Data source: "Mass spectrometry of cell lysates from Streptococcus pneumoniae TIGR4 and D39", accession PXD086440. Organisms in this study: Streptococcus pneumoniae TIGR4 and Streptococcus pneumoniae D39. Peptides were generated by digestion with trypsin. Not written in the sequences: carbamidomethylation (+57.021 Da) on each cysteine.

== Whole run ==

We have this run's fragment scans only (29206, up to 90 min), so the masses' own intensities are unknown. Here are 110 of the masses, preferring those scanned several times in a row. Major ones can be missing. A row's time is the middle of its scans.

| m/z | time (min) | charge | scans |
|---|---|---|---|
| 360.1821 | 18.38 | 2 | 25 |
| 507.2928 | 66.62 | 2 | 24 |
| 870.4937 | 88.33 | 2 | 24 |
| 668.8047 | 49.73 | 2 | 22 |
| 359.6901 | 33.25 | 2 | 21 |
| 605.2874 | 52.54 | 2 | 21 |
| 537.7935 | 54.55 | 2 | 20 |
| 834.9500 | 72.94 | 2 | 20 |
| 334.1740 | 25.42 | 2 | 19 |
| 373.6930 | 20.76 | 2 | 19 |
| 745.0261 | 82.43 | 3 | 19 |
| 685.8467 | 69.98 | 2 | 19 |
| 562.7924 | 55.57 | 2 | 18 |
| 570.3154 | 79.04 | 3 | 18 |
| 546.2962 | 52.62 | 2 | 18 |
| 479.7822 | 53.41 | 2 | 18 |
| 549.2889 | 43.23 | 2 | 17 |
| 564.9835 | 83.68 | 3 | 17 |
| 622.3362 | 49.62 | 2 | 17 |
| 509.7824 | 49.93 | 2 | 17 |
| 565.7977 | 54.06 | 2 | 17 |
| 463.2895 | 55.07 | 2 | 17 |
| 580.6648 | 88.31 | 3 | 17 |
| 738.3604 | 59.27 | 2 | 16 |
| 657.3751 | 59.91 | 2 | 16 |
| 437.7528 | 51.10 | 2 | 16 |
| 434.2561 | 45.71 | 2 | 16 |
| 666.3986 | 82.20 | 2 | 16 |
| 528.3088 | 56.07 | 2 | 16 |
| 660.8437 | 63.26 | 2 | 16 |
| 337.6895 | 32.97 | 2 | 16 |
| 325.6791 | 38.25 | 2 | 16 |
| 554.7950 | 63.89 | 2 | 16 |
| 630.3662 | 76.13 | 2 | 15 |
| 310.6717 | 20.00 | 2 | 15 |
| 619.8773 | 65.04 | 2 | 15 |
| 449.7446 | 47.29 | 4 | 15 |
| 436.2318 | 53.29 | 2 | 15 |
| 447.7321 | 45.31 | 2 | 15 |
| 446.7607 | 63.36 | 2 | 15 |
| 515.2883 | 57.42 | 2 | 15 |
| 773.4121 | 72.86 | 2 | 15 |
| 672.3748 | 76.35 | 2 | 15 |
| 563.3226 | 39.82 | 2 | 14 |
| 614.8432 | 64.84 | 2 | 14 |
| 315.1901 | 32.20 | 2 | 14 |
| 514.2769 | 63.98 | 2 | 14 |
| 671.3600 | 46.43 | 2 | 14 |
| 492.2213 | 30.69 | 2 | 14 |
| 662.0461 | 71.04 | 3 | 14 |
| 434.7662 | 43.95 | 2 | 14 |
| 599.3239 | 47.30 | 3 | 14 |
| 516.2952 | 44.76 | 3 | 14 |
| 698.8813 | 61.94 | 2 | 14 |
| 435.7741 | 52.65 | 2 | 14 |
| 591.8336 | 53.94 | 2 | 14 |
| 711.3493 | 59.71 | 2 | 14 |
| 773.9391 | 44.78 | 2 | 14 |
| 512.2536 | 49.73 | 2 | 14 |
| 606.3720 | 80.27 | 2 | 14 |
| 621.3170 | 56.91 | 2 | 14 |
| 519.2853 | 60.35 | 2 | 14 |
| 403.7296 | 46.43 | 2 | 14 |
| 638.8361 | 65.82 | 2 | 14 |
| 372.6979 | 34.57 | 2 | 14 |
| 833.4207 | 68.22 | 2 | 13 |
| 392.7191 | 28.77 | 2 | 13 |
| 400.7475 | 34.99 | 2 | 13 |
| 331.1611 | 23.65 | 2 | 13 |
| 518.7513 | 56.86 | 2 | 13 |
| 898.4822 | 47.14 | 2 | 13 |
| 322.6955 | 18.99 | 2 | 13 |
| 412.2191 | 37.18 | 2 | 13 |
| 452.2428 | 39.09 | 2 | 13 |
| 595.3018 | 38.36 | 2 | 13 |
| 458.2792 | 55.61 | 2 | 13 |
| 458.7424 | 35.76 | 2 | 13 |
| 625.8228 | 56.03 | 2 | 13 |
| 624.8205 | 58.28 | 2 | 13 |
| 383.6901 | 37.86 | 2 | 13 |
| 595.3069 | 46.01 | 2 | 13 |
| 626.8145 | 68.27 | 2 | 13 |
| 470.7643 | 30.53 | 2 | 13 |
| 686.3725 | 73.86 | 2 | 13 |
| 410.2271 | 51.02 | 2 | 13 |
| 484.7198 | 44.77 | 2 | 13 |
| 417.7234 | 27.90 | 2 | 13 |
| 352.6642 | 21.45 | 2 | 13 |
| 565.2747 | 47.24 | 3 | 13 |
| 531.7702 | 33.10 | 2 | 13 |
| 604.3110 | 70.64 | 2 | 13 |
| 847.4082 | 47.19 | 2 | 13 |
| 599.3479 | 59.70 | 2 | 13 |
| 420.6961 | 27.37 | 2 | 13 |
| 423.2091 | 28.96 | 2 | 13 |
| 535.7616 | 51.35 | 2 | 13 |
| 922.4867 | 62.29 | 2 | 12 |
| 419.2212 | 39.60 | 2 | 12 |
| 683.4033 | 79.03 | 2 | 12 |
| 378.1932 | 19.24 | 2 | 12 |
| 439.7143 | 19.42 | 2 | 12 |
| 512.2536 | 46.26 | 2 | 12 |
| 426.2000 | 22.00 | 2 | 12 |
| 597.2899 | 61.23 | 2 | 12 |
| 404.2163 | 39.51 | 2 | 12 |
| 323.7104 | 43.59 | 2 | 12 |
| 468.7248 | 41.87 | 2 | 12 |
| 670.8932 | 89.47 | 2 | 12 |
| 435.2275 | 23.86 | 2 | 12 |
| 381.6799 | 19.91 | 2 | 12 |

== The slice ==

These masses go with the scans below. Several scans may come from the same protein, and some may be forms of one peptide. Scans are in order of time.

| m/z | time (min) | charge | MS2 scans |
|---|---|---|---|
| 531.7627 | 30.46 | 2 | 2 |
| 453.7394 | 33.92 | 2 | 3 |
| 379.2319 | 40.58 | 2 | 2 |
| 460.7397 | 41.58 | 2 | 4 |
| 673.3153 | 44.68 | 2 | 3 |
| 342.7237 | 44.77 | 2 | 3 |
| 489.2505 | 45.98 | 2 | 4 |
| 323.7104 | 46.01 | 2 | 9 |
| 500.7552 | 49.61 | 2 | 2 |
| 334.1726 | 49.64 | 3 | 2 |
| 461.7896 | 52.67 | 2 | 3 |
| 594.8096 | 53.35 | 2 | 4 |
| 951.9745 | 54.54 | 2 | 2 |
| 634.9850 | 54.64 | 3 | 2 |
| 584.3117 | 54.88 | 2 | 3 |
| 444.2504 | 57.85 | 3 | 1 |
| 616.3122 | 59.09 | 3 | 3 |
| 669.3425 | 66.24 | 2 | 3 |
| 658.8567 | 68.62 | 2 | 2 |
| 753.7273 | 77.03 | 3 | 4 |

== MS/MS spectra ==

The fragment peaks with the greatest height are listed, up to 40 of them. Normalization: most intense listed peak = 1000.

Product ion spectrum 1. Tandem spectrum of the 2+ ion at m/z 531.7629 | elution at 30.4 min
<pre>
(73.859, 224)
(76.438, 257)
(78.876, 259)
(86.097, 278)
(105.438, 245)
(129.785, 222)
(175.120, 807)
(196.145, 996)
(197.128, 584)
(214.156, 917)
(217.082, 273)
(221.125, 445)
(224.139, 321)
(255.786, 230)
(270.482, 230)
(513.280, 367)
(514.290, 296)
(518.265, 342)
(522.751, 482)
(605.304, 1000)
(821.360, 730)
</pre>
Annotation: y1 +R (175.12) | y4 +QNT (518.27) | y5 +S (605.30) | y7 +SE (821.36) | b2-H2O (224.14) | a2 (214.16) | parent-H2O 2+ (522.75) | internal-SE (217.08) | L/I immonium (86.10)
Candidates, best first:
- QISESQNTR (almost certain)

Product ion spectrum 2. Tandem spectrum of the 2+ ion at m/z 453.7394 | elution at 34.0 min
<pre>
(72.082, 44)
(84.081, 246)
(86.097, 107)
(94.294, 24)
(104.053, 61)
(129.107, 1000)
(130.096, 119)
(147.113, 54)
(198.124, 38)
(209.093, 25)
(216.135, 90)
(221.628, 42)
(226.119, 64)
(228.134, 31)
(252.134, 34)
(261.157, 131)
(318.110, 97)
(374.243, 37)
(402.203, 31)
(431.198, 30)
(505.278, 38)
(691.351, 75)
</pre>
Annotation: y1 +K (147.11) | y2 +N (261.16) | y3 +L (374.24) | y4 +M (505.28) | y6 +AD (691.35) | b2 +SK (216.14) | b4 +AD (402.20) | b2-H2O (198.12) | internal-ADML (431.20) | K-NH3 immonium (84.08) | L/I immonium (86.10) | M immonium (104.05)
Candidates, best first:
- SKADMLNK (almost certain)

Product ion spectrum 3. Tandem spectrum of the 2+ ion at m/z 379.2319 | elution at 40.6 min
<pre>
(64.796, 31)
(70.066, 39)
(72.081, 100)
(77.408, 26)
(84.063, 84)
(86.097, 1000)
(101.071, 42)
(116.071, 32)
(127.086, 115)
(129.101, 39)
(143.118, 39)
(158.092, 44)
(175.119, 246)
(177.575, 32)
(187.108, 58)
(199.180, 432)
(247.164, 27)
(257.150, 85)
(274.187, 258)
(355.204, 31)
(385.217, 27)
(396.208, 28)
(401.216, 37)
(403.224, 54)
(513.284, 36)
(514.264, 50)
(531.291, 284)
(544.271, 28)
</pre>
Annotation: none made
Candidates, best first: unknown

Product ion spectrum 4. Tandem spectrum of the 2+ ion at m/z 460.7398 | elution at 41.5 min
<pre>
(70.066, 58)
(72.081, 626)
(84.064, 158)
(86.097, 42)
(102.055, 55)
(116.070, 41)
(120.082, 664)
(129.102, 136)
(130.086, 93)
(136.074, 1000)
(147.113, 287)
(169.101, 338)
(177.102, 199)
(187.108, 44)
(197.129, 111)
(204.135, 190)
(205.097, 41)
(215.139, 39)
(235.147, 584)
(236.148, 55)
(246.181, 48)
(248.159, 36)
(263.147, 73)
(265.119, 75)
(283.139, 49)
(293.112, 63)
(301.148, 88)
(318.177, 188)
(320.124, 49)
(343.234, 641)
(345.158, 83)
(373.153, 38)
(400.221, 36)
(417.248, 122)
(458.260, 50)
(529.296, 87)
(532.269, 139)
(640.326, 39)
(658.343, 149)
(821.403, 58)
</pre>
Annotation: y1 +K (147.11) | y2 +V (246.18) | y3 +P (343.23) | y4 +D (458.26) | y5 +A (529.30) | y6 +E (658.34) | y7 +Y (821.40) | y1-H2O (129.10) | y1-NH3 (130.09) | y6-H2O (640.33) | internal-PV (197.13) | internal-YE-CO (265.12) | internal-YE (293.11) | P immonium (70.07) | V immonium (72.08) | E immonium (102.06) | Y immonium (136.07)
Candidates, best first:
- VYEADPVK (almost certain)

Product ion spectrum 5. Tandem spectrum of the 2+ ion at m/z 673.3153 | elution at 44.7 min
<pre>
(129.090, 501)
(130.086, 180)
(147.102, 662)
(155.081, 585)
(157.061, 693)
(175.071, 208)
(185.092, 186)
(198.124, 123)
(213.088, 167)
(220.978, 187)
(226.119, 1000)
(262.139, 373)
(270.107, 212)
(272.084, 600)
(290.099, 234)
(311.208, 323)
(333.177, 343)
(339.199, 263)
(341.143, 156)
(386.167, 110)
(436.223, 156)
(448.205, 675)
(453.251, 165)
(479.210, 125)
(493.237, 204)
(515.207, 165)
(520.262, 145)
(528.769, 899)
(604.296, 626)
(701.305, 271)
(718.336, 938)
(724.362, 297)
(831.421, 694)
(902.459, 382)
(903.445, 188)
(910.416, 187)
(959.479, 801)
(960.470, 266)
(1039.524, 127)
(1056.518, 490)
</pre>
Annotation: y2 +DK (262.14) | y3 +A (333.18) | y4 +D (448.21) | y6 +GV (604.30) | y7 +N (718.34) | y8 +L (831.42) | y9 +A (902.46) | y10 +G (959.48) | y11 2+ +P (528.77) | b2 +SS (175.07) | b3 +D (290.10) | b6 +PGA (515.21) | y1-NH3 (130.09) | y7-NH3 (701.31) | y11-NH3 2+ (520.26) | b2-H2O (157.06) | b3-H2O (272.08) | internal-PG (155.08) | internal-DP-CO (185.09) | internal-DP (213.09) | internal-PGA (226.12) | internal-DPG (270.11) | internal-DPGA (341.14) | internal-NGVD (386.17)
Candidates, best first:
- SSDPGALNGVDADK (almost certain)

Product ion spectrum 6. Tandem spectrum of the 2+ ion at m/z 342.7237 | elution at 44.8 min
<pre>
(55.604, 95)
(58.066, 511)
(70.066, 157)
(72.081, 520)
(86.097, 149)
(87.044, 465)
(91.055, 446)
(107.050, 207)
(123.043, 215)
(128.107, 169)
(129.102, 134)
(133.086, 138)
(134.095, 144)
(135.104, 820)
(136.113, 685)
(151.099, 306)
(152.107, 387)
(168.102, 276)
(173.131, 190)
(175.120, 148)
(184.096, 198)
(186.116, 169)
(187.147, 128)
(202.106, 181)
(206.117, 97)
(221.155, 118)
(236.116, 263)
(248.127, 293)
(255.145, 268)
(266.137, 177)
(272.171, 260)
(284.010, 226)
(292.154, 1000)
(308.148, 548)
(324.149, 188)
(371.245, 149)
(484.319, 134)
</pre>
Annotation: none made
Candidates, best first: no confident match

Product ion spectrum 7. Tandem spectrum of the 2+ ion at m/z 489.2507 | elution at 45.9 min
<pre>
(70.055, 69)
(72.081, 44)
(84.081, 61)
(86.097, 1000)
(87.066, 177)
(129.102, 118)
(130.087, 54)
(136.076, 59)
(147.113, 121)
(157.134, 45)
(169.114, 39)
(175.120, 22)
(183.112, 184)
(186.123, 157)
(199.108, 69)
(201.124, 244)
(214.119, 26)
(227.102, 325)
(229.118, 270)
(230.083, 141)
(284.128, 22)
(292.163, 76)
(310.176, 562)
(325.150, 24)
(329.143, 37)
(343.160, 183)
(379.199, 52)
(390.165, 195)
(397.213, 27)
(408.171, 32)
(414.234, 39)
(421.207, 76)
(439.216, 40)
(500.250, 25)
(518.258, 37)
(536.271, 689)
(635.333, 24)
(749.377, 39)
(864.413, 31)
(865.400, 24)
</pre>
Annotation: y1 +K (147.11) | y2 +Y (310.18) | y3 +E (439.22) | y4 +P (536.27) | y5 +V (635.33) | y6 +N (749.38) | y7 +D (864.41) | b2 +LD (229.12) | b3 +N (343.16) | y1-H2O (129.10) | y1-NH3 (130.09) | y2-H2O (292.16) | y3-H2O (421.21) | y4-H2O (518.26) | b3-H2O (325.15) | a2 (201.12) | internal-NV-CO (186.12) | internal-PE-CO (199.11) | internal-NV (214.12) | internal-PE (227.10) | internal-DNV (329.14) | internal-PEY (390.17) | V immonium (72.08) | K-NH3 immonium (84.08) | L/I immonium (86.10) | Y immonium (136.08)
Candidates, best first:
- LDNVPEYK (almost certain)

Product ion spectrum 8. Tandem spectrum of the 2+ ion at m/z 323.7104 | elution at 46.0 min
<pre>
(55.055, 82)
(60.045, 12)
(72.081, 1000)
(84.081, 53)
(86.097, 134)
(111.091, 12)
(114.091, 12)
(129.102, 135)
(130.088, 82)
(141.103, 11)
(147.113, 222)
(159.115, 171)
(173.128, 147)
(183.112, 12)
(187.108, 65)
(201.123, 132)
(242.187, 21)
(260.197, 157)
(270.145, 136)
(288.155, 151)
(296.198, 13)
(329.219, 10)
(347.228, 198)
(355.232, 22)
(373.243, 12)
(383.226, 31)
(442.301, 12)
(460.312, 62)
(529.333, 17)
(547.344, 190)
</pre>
Annotation: none made
Candidates, best first: not identified

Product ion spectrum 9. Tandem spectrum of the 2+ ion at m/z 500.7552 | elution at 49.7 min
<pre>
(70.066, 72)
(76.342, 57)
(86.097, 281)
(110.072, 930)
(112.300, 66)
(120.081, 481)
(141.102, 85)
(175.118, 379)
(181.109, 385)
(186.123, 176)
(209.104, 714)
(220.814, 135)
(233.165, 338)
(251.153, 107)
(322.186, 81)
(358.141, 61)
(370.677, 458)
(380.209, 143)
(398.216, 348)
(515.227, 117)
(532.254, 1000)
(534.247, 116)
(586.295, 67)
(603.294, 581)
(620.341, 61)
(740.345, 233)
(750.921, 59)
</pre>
Annotation: y1 +R (175.12) | y4 +PME (532.25) | y5 +A (603.29) | y6 +H (740.35) | y6 2+ (370.68) | b3 +FLH (398.22) | y4-NH3 (515.23) | b3-H2O (380.21) | a2 (233.17) | internal-HA-CO (181.11) | internal-HA (209.10) | internal-LHA (322.19) | internal-PME (358.14) | P immonium (70.07) | L/I immonium (86.10) | H immonium (110.07) | F immonium (120.08)
Candidates, best first:
- FLHAPMER (almost certain)

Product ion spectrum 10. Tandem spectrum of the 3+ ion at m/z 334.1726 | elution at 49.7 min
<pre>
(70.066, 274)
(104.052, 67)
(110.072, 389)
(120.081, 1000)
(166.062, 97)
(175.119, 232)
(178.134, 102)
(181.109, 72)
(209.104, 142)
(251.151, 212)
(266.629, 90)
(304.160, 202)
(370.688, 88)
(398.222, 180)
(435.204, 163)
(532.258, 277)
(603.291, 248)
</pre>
Same neutral mass as scan 9, at another charge and at about the same time. Shared peaks include that scan's b3, y1, y4 and y5.
Annotation: y1 +R (175.12) | y2 +E (304.16) | y3 +M (435.20) | y4 +P (532.26) | y4 2+ (266.63) | y5 +A (603.29) | b3 +FLH (398.22) | y3-H2O 2+ (209.10) | internal-LH (251.15) | P immonium (70.07) | M immonium (104.05) | H immonium (110.07) | F immonium (120.08)
Candidates, best first:
- FLHAPMER (almost certain)

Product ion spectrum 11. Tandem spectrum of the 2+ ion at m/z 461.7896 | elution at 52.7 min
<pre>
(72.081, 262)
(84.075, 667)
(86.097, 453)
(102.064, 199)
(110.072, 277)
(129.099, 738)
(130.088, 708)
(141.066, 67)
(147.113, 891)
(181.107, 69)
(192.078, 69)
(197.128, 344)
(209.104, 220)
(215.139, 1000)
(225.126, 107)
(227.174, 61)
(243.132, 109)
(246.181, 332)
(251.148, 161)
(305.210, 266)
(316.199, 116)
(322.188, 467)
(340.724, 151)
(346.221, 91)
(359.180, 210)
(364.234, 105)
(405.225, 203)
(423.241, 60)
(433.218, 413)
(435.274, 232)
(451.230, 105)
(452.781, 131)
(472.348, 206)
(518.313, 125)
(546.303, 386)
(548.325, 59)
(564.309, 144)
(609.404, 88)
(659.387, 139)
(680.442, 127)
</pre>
Annotation: y1 +K (147.11) | y2 +V (246.18) | y4 +LI (472.35) | y5 +H (609.40) | y5 2+ (305.21) | y6 +A (680.44) | y6 2+ (340.72) | b2 +EL (243.13) | b4 +AH (451.23) | b5 +L (564.31) | y1-NH3 (130.09) | b2-H2O (225.13) | b4-H2O (433.22) | b5-H2O (546.30) | b6-H2O (659.39) | a2 (215.14) | parent-H2O 2+ (452.78) | internal-AH-CO (181.11) | internal-AH (209.10) | internal-LI (227.17) | internal-HL (251.15) | internal-LAH (322.19) | internal-HLI (364.23) | V immonium (72.08) | L/I immonium (86.10) | H immonium (110.07)
Candidates, best first:
- ELAHLIVK (almost certain)

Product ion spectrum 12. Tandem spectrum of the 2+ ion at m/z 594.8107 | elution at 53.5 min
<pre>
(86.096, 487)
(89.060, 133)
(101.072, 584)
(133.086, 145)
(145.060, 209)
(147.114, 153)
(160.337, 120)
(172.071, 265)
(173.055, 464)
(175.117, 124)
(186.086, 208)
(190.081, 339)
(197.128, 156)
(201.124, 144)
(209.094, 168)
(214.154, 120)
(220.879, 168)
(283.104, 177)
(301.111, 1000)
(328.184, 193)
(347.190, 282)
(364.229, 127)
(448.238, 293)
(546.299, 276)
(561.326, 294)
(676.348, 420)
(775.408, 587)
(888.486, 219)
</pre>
Annotation: y1 +K (147.11) | y3 +AE (347.19) | y4 +T (448.24) | y5 +I (561.33) | y6 +D (676.35) | y7 +V (775.41) | b2 +DG (173.06) | b3 +Q (301.11) | b3-H2O (283.10) | a2 (145.06) | internal-GQ (186.09) | internal-IVD (328.18) | L/I immonium (86.10) | Q immonium (101.07)
Candidates, best first:
- DGQIVDITAEK (almost certain)

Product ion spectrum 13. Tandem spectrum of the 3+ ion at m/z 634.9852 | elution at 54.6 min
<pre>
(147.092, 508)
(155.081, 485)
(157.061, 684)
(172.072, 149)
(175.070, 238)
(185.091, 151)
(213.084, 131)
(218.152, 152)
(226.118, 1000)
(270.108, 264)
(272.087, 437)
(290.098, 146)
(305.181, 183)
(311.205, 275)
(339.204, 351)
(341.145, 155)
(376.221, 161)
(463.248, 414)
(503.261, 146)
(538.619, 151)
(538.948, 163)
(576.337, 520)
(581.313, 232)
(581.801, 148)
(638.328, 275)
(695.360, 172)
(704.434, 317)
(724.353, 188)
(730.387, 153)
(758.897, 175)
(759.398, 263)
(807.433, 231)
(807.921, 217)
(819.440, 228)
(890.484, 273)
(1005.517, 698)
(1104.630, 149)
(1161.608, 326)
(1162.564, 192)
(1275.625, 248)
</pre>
Against scan 5, this peptide measures about 557.32 Da heavier. Recurring here: scan 5's b2 and b3. Shifted by that mass, divided by the ion's charge: that scan's y3 to 890.48 (y9 here), y4 to 1005.52 (y10 here), y6 to 1161.61 (y12 here), y11 2+ to 807.43 (y17 2+ here).
Annotation: y2 +AK (218.15) | y3 +S (305.18) | y4 +A (376.22) | y5 +S (463.25) | y6 +L (576.34) | y7 +K (704.43) | y9 +AD (890.48) | y10 +D (1005.52) | y10 2+ (503.26) | y12 +GV (1161.61) | y12 2+ (581.31) | y13 2+ +N (638.33) | y15 2+ +AL (730.39) | y16 2+ +G (758.90) | y17 2+ +P (807.43) | y17 3+ (538.62) | b2 +SS (175.07) | b3 +D (290.10) | b2-H2O (157.06) | b3-H2O (272.09) | internal-PG (155.08) | internal-NG (172.07) | internal-DP-CO (185.09) | internal-DP (213.08) | internal-PGA (226.12) | internal-DPG (270.11) | internal-PGAL (339.20) | internal-DPGA (341.15) | y16 2+ iso1 (759.40)
Candidates, best first:
- SSDPGALNGVDADKLSASAK (almost certain)

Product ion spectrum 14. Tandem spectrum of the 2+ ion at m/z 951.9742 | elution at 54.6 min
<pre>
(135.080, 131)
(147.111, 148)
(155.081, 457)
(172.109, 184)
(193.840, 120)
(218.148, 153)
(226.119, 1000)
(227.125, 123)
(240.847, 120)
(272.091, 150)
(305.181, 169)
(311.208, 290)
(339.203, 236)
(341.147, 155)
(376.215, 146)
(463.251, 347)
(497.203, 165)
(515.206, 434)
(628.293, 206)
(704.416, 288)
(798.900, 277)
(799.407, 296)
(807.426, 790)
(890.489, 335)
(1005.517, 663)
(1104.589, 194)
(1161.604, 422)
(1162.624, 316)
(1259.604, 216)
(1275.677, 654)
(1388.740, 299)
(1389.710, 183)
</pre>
The same neutral mass as scan 13, in a different charge state and at about the same time. Recurring here: that scan's y2, y3, y4, y5, y9, y10, y12 and y17 2+.
Annotation: y1 +K (147.11) | y2 +A (218.15) | y3 +S (305.18) | y4 +A (376.22) | y5 +S (463.25) | y7 +KL (704.42) | y9 +AD (890.49) | y10 +D (1005.52) | y11 +V (1104.59) | y12 +G (1161.60) | y14 +LN (1388.74) | y17 2+ +PGA (807.43) | b6 (515.21) | b7 +L (628.29) | y17-NH3 2+ (798.90) | b3-H2O (272.09) | b6-H2O (497.20) | internal-PG (155.08) | internal-PGA (226.12) | internal-PGAL (339.20) | internal-DPGA (341.15) | y17-NH3 2+ iso1 (799.41)
Candidates, best first:
- SSDPGALNGVDADKLSASAK (almost certain)

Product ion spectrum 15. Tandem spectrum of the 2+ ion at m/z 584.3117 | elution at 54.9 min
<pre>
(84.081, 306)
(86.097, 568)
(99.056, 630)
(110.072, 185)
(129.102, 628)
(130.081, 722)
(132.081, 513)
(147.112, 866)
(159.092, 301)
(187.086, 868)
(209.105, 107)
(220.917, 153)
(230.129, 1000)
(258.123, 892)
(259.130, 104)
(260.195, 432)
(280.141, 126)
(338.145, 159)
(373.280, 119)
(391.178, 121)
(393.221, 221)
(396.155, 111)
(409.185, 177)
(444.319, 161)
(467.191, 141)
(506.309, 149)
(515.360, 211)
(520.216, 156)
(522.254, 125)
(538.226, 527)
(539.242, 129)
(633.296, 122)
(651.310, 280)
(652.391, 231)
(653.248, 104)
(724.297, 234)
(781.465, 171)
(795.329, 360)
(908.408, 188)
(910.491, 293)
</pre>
Annotation: y1 +K (147.11) | y2 +L (260.20) | y3 +I (373.28) | y4 +A (444.32) | y5 +A (515.36) | y7 +EH (781.47) | y8 +E (910.49) | b2 +AW (258.12) | b6 (724.30) | b7 +A (795.33) | b8 +I (908.41) | y1-H2O (129.10) | a2 (230.13) | internal-HAA (280.14) | internal-EHA (338.15) | internal-HAAI (393.22) | K-NH3 immonium (84.08) | L/I immonium (86.10) | H immonium (110.07) | W immonium (159.09)
Candidates, best first:
- AWEEHAAILK (almost certain)

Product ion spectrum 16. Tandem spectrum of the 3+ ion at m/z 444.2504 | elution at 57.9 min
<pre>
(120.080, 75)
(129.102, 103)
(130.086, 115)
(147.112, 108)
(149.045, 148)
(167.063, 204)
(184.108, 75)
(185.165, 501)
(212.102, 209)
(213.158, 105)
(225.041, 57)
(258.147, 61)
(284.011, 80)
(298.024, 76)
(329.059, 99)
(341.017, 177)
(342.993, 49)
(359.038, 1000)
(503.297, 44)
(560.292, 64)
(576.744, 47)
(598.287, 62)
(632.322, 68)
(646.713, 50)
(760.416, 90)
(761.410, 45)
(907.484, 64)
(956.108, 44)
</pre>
Annotation: y1 +K (147.11) | y5 (632.32) | y6 +K (760.42) | y7 +F (907.48) | b2 +VL (213.16) | y1-H2O (129.10) | y1-NH3 (130.09) | y2-H2O (258.15) | a2 (185.17) | F immonium (120.08)
Candidates, best first:
- VLPNFKENLEK (almost certain)

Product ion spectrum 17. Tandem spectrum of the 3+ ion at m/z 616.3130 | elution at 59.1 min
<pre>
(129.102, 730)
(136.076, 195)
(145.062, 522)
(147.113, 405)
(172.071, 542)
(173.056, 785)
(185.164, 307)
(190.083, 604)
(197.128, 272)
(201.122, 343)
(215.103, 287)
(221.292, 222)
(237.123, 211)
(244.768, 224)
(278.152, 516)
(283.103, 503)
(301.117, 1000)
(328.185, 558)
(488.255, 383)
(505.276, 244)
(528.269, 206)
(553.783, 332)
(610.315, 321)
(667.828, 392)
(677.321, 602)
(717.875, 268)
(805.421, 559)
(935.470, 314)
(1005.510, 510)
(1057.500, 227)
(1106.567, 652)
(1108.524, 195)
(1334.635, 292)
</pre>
Relative to scan 12, the neutral mass is about 658.31 Da heavier. Shared peaks include scan 12's b2, b3 and y1. Shifted by that mass: scan 12's y3 to 1005.51 (y9 here), y4 to 1106.57 (y10 here), y6 to 1334.64 (y12 here).
Annotation: y1 +K (147.11) | y2 +M (278.15) | y4 +QV (505.28) | y6 +GD (677.32) | y7 +K (805.42) | y9 +AE (1005.51) | y10 +T (1106.57) | y10 2+ (553.78) | y11 2+ +I (610.32) | y12 +D (1334.64) | y12 2+ (667.83) | b2 +DG (173.06) | b3 +Q (301.12) | y1-H2O (129.10) | y4-NH3 (488.26) | b3-H2O (283.10) | a2 (145.06) | internal-VD (215.10) | internal-IVD (328.19)
Candidates, best first:
- DGQIVDITAEKGDQVMK (almost certain)

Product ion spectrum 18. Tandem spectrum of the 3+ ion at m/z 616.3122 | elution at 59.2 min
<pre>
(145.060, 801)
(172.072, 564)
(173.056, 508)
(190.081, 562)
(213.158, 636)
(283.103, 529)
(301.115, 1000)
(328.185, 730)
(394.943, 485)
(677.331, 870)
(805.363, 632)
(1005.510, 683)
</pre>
The same precursor as scan 17 and at about the same time. Recurring here: that scan's b2, b3, y6 and y9.
Annotation: y6 (677.33) | y9 +AEK (1005.51) | b2 +DG (173.06) | b3 +Q (301.12) | b3-H2O (283.10) | a2 (145.06) | internal-IV (213.16) | internal-IVD (328.19)
Candidates, best first:
- DGQIVDITAEKGDQVMK (highly likely)

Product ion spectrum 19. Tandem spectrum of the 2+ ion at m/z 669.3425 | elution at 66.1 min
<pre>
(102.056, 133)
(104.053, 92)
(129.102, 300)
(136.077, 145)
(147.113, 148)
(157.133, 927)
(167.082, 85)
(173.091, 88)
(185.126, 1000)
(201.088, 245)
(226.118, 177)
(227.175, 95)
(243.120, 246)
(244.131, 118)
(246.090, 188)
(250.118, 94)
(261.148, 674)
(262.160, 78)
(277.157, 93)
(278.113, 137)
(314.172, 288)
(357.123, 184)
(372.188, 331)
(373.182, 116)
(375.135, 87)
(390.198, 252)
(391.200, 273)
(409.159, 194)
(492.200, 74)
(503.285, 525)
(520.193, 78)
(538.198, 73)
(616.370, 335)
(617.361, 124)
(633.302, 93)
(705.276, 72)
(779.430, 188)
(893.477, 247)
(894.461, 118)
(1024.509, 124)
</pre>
Annotation: y1 +K (147.11) | y3 +EN (390.20) | y4 +L (503.29) | y5 +L (616.37) | y6 +Y (779.43) | y7 +N (893.48) | y8 +M (1024.51) | b2 +IA (185.13) | b3 +E (314.17) | y1-H2O (129.10) | y2-NH3 (244.13) | y3-H2O (372.19) | a2 (157.13) | internal-AE-CO (173.09) | internal-AE (201.09) | internal-LL (227.18) | internal-MN (246.09) | internal-NY-CO (250.12) | internal-YL (277.16) | internal-NY (278.11) | internal-EMN-H2O (357.12) | internal-EMN (375.14) | internal-NYL (391.20) | internal-EMNY (538.20) | E immonium (102.06) | M immonium (104.05) | Y immonium (136.08)
Candidates, best first:
- IAEMNYLLENK (almost certain)

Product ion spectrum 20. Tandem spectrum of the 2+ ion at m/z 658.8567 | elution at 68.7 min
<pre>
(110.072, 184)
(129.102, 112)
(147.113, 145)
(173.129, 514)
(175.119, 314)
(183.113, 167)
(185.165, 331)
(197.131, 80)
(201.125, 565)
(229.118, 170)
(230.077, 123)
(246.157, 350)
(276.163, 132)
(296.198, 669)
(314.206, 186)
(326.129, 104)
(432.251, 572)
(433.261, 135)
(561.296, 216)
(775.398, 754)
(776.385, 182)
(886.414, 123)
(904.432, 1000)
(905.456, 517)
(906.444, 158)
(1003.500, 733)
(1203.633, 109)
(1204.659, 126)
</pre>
Annotation: y1 +R (175.12) | y2 +T (276.16) | y4 +GV (432.25) | y5 +E (561.30) | y7 +DV (775.40) | y8 +E (904.43) | y9 +V (1003.50) | y11 +SI (1203.63) | b2 +IS (201.13) | b3 +I (314.21) | y8-H2O (886.41) | b2-H2O (183.11) | b3-H2O (296.20) | a2 (173.13) | internal-VE (229.12)
Candidates, best first:
- ISIVEDVEGVTR (almost certain)

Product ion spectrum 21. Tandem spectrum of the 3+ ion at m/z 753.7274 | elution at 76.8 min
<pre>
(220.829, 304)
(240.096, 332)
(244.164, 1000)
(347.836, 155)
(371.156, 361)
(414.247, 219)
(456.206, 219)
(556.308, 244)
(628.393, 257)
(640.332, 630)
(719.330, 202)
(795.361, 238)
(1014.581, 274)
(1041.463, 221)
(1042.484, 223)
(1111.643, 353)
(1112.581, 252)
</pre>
Annotation: y2 +PK (244.16) | y6 (628.39) | y10 (1014.58) | y11 +P (1111.64) | b2-H2O (240.10) | internal-PGTD (371.16)
Candidates, best first:
- EQFSALHYTAPGTDLTLGLPK (about even)

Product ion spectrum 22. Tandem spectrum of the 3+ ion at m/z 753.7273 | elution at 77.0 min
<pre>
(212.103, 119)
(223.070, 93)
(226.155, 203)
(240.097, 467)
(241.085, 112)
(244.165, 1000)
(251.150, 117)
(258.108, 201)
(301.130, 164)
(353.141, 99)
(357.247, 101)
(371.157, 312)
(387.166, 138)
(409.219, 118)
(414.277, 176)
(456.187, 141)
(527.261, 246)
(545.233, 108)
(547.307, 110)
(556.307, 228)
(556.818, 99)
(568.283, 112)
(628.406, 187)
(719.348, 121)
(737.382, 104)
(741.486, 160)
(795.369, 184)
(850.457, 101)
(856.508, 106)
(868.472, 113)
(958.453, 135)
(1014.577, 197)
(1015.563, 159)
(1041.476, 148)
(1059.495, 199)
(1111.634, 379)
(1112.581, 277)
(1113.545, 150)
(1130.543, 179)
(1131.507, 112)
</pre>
Annotation: y2 +PK (244.17) | y3 +L (357.25) | y4 +G (414.28) | y6 +TL (628.41) | y7 +L (741.49) | y8 +D (856.51) | y10 +GT (1014.58) | y11 +P (1111.63) | b2 +EQ (258.11) | y2-H2O (226.16) | y11-H2O 2+ (547.31) | b2-H2O (240.10) | b2-NH3 (241.09) | b3-H2O (387.17) | b5-H2O (545.23) | b7-H2O (795.37) | b8-H2O (958.45) | b9-H2O (1059.50) | b10-H2O (1130.54) | b10-NH3 (1131.51) | internal-LH (251.15) | internal-HY (301.13) | internal-PGTD (371.16) | internal-SALH (409.22)
Candidates, best first:
- EQFSALHYTAPGTDLTLGLPK (highly likely)

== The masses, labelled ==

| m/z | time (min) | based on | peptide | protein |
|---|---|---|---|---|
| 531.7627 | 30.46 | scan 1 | QISESQNTR | der |
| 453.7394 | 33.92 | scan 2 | SKADMLNK | pepS |
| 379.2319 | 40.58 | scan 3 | unassigned | - |
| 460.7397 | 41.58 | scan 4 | VYEADPVK | pepS |
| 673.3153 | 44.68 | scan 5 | SSDPGALNGVDADK | pepS |
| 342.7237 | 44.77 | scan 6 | unassigned | - |
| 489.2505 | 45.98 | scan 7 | LDNVPEYK | pepS |
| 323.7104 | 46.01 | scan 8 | unassigned | - |
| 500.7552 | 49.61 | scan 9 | FLHAPMER | pepS |
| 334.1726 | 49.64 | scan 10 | FLHAPMER | pepS |
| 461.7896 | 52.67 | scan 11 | ELAHLIVK | pepS |
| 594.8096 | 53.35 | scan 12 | DGQIVDITAEK | pepS |
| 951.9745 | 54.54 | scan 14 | SSDPGALNGVDADKLSASAK | pepS |
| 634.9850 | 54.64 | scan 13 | SSDPGALNGVDADKLSASAK | pepS |
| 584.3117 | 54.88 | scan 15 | AWEEHAAILK | pepS |
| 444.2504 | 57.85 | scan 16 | VLPNFKENLEK | pepS |
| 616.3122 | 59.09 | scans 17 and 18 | DGQIVDITAEKGDQVMK | pepS |
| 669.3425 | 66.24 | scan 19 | IAEMNYLLENK | pepS |
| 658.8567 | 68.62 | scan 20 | ISIVEDVEGVTR | der |
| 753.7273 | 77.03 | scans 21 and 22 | EQFSALHYTAPGTDLTLGLPK | pepS |

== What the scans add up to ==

- Scans 1 and 20: 2 peptides of GTPase Der (der, Q04J64). These scans cover residues 28-39 and 345-353 of its 436 residues.
- Scans 2, 4, 5, 7, 9, 10, 11, 12, 13, 14, 15, 16, 17, 18, 19 and 22: 13 peptides of Aminopeptidase PepS (pepS, A0A0H2ZQA9). These scans cover residues 2-12, 40-47, 71-97, 105-124, 182-228 and 289-305 of its 413 residues. Scan 21 may belong here too.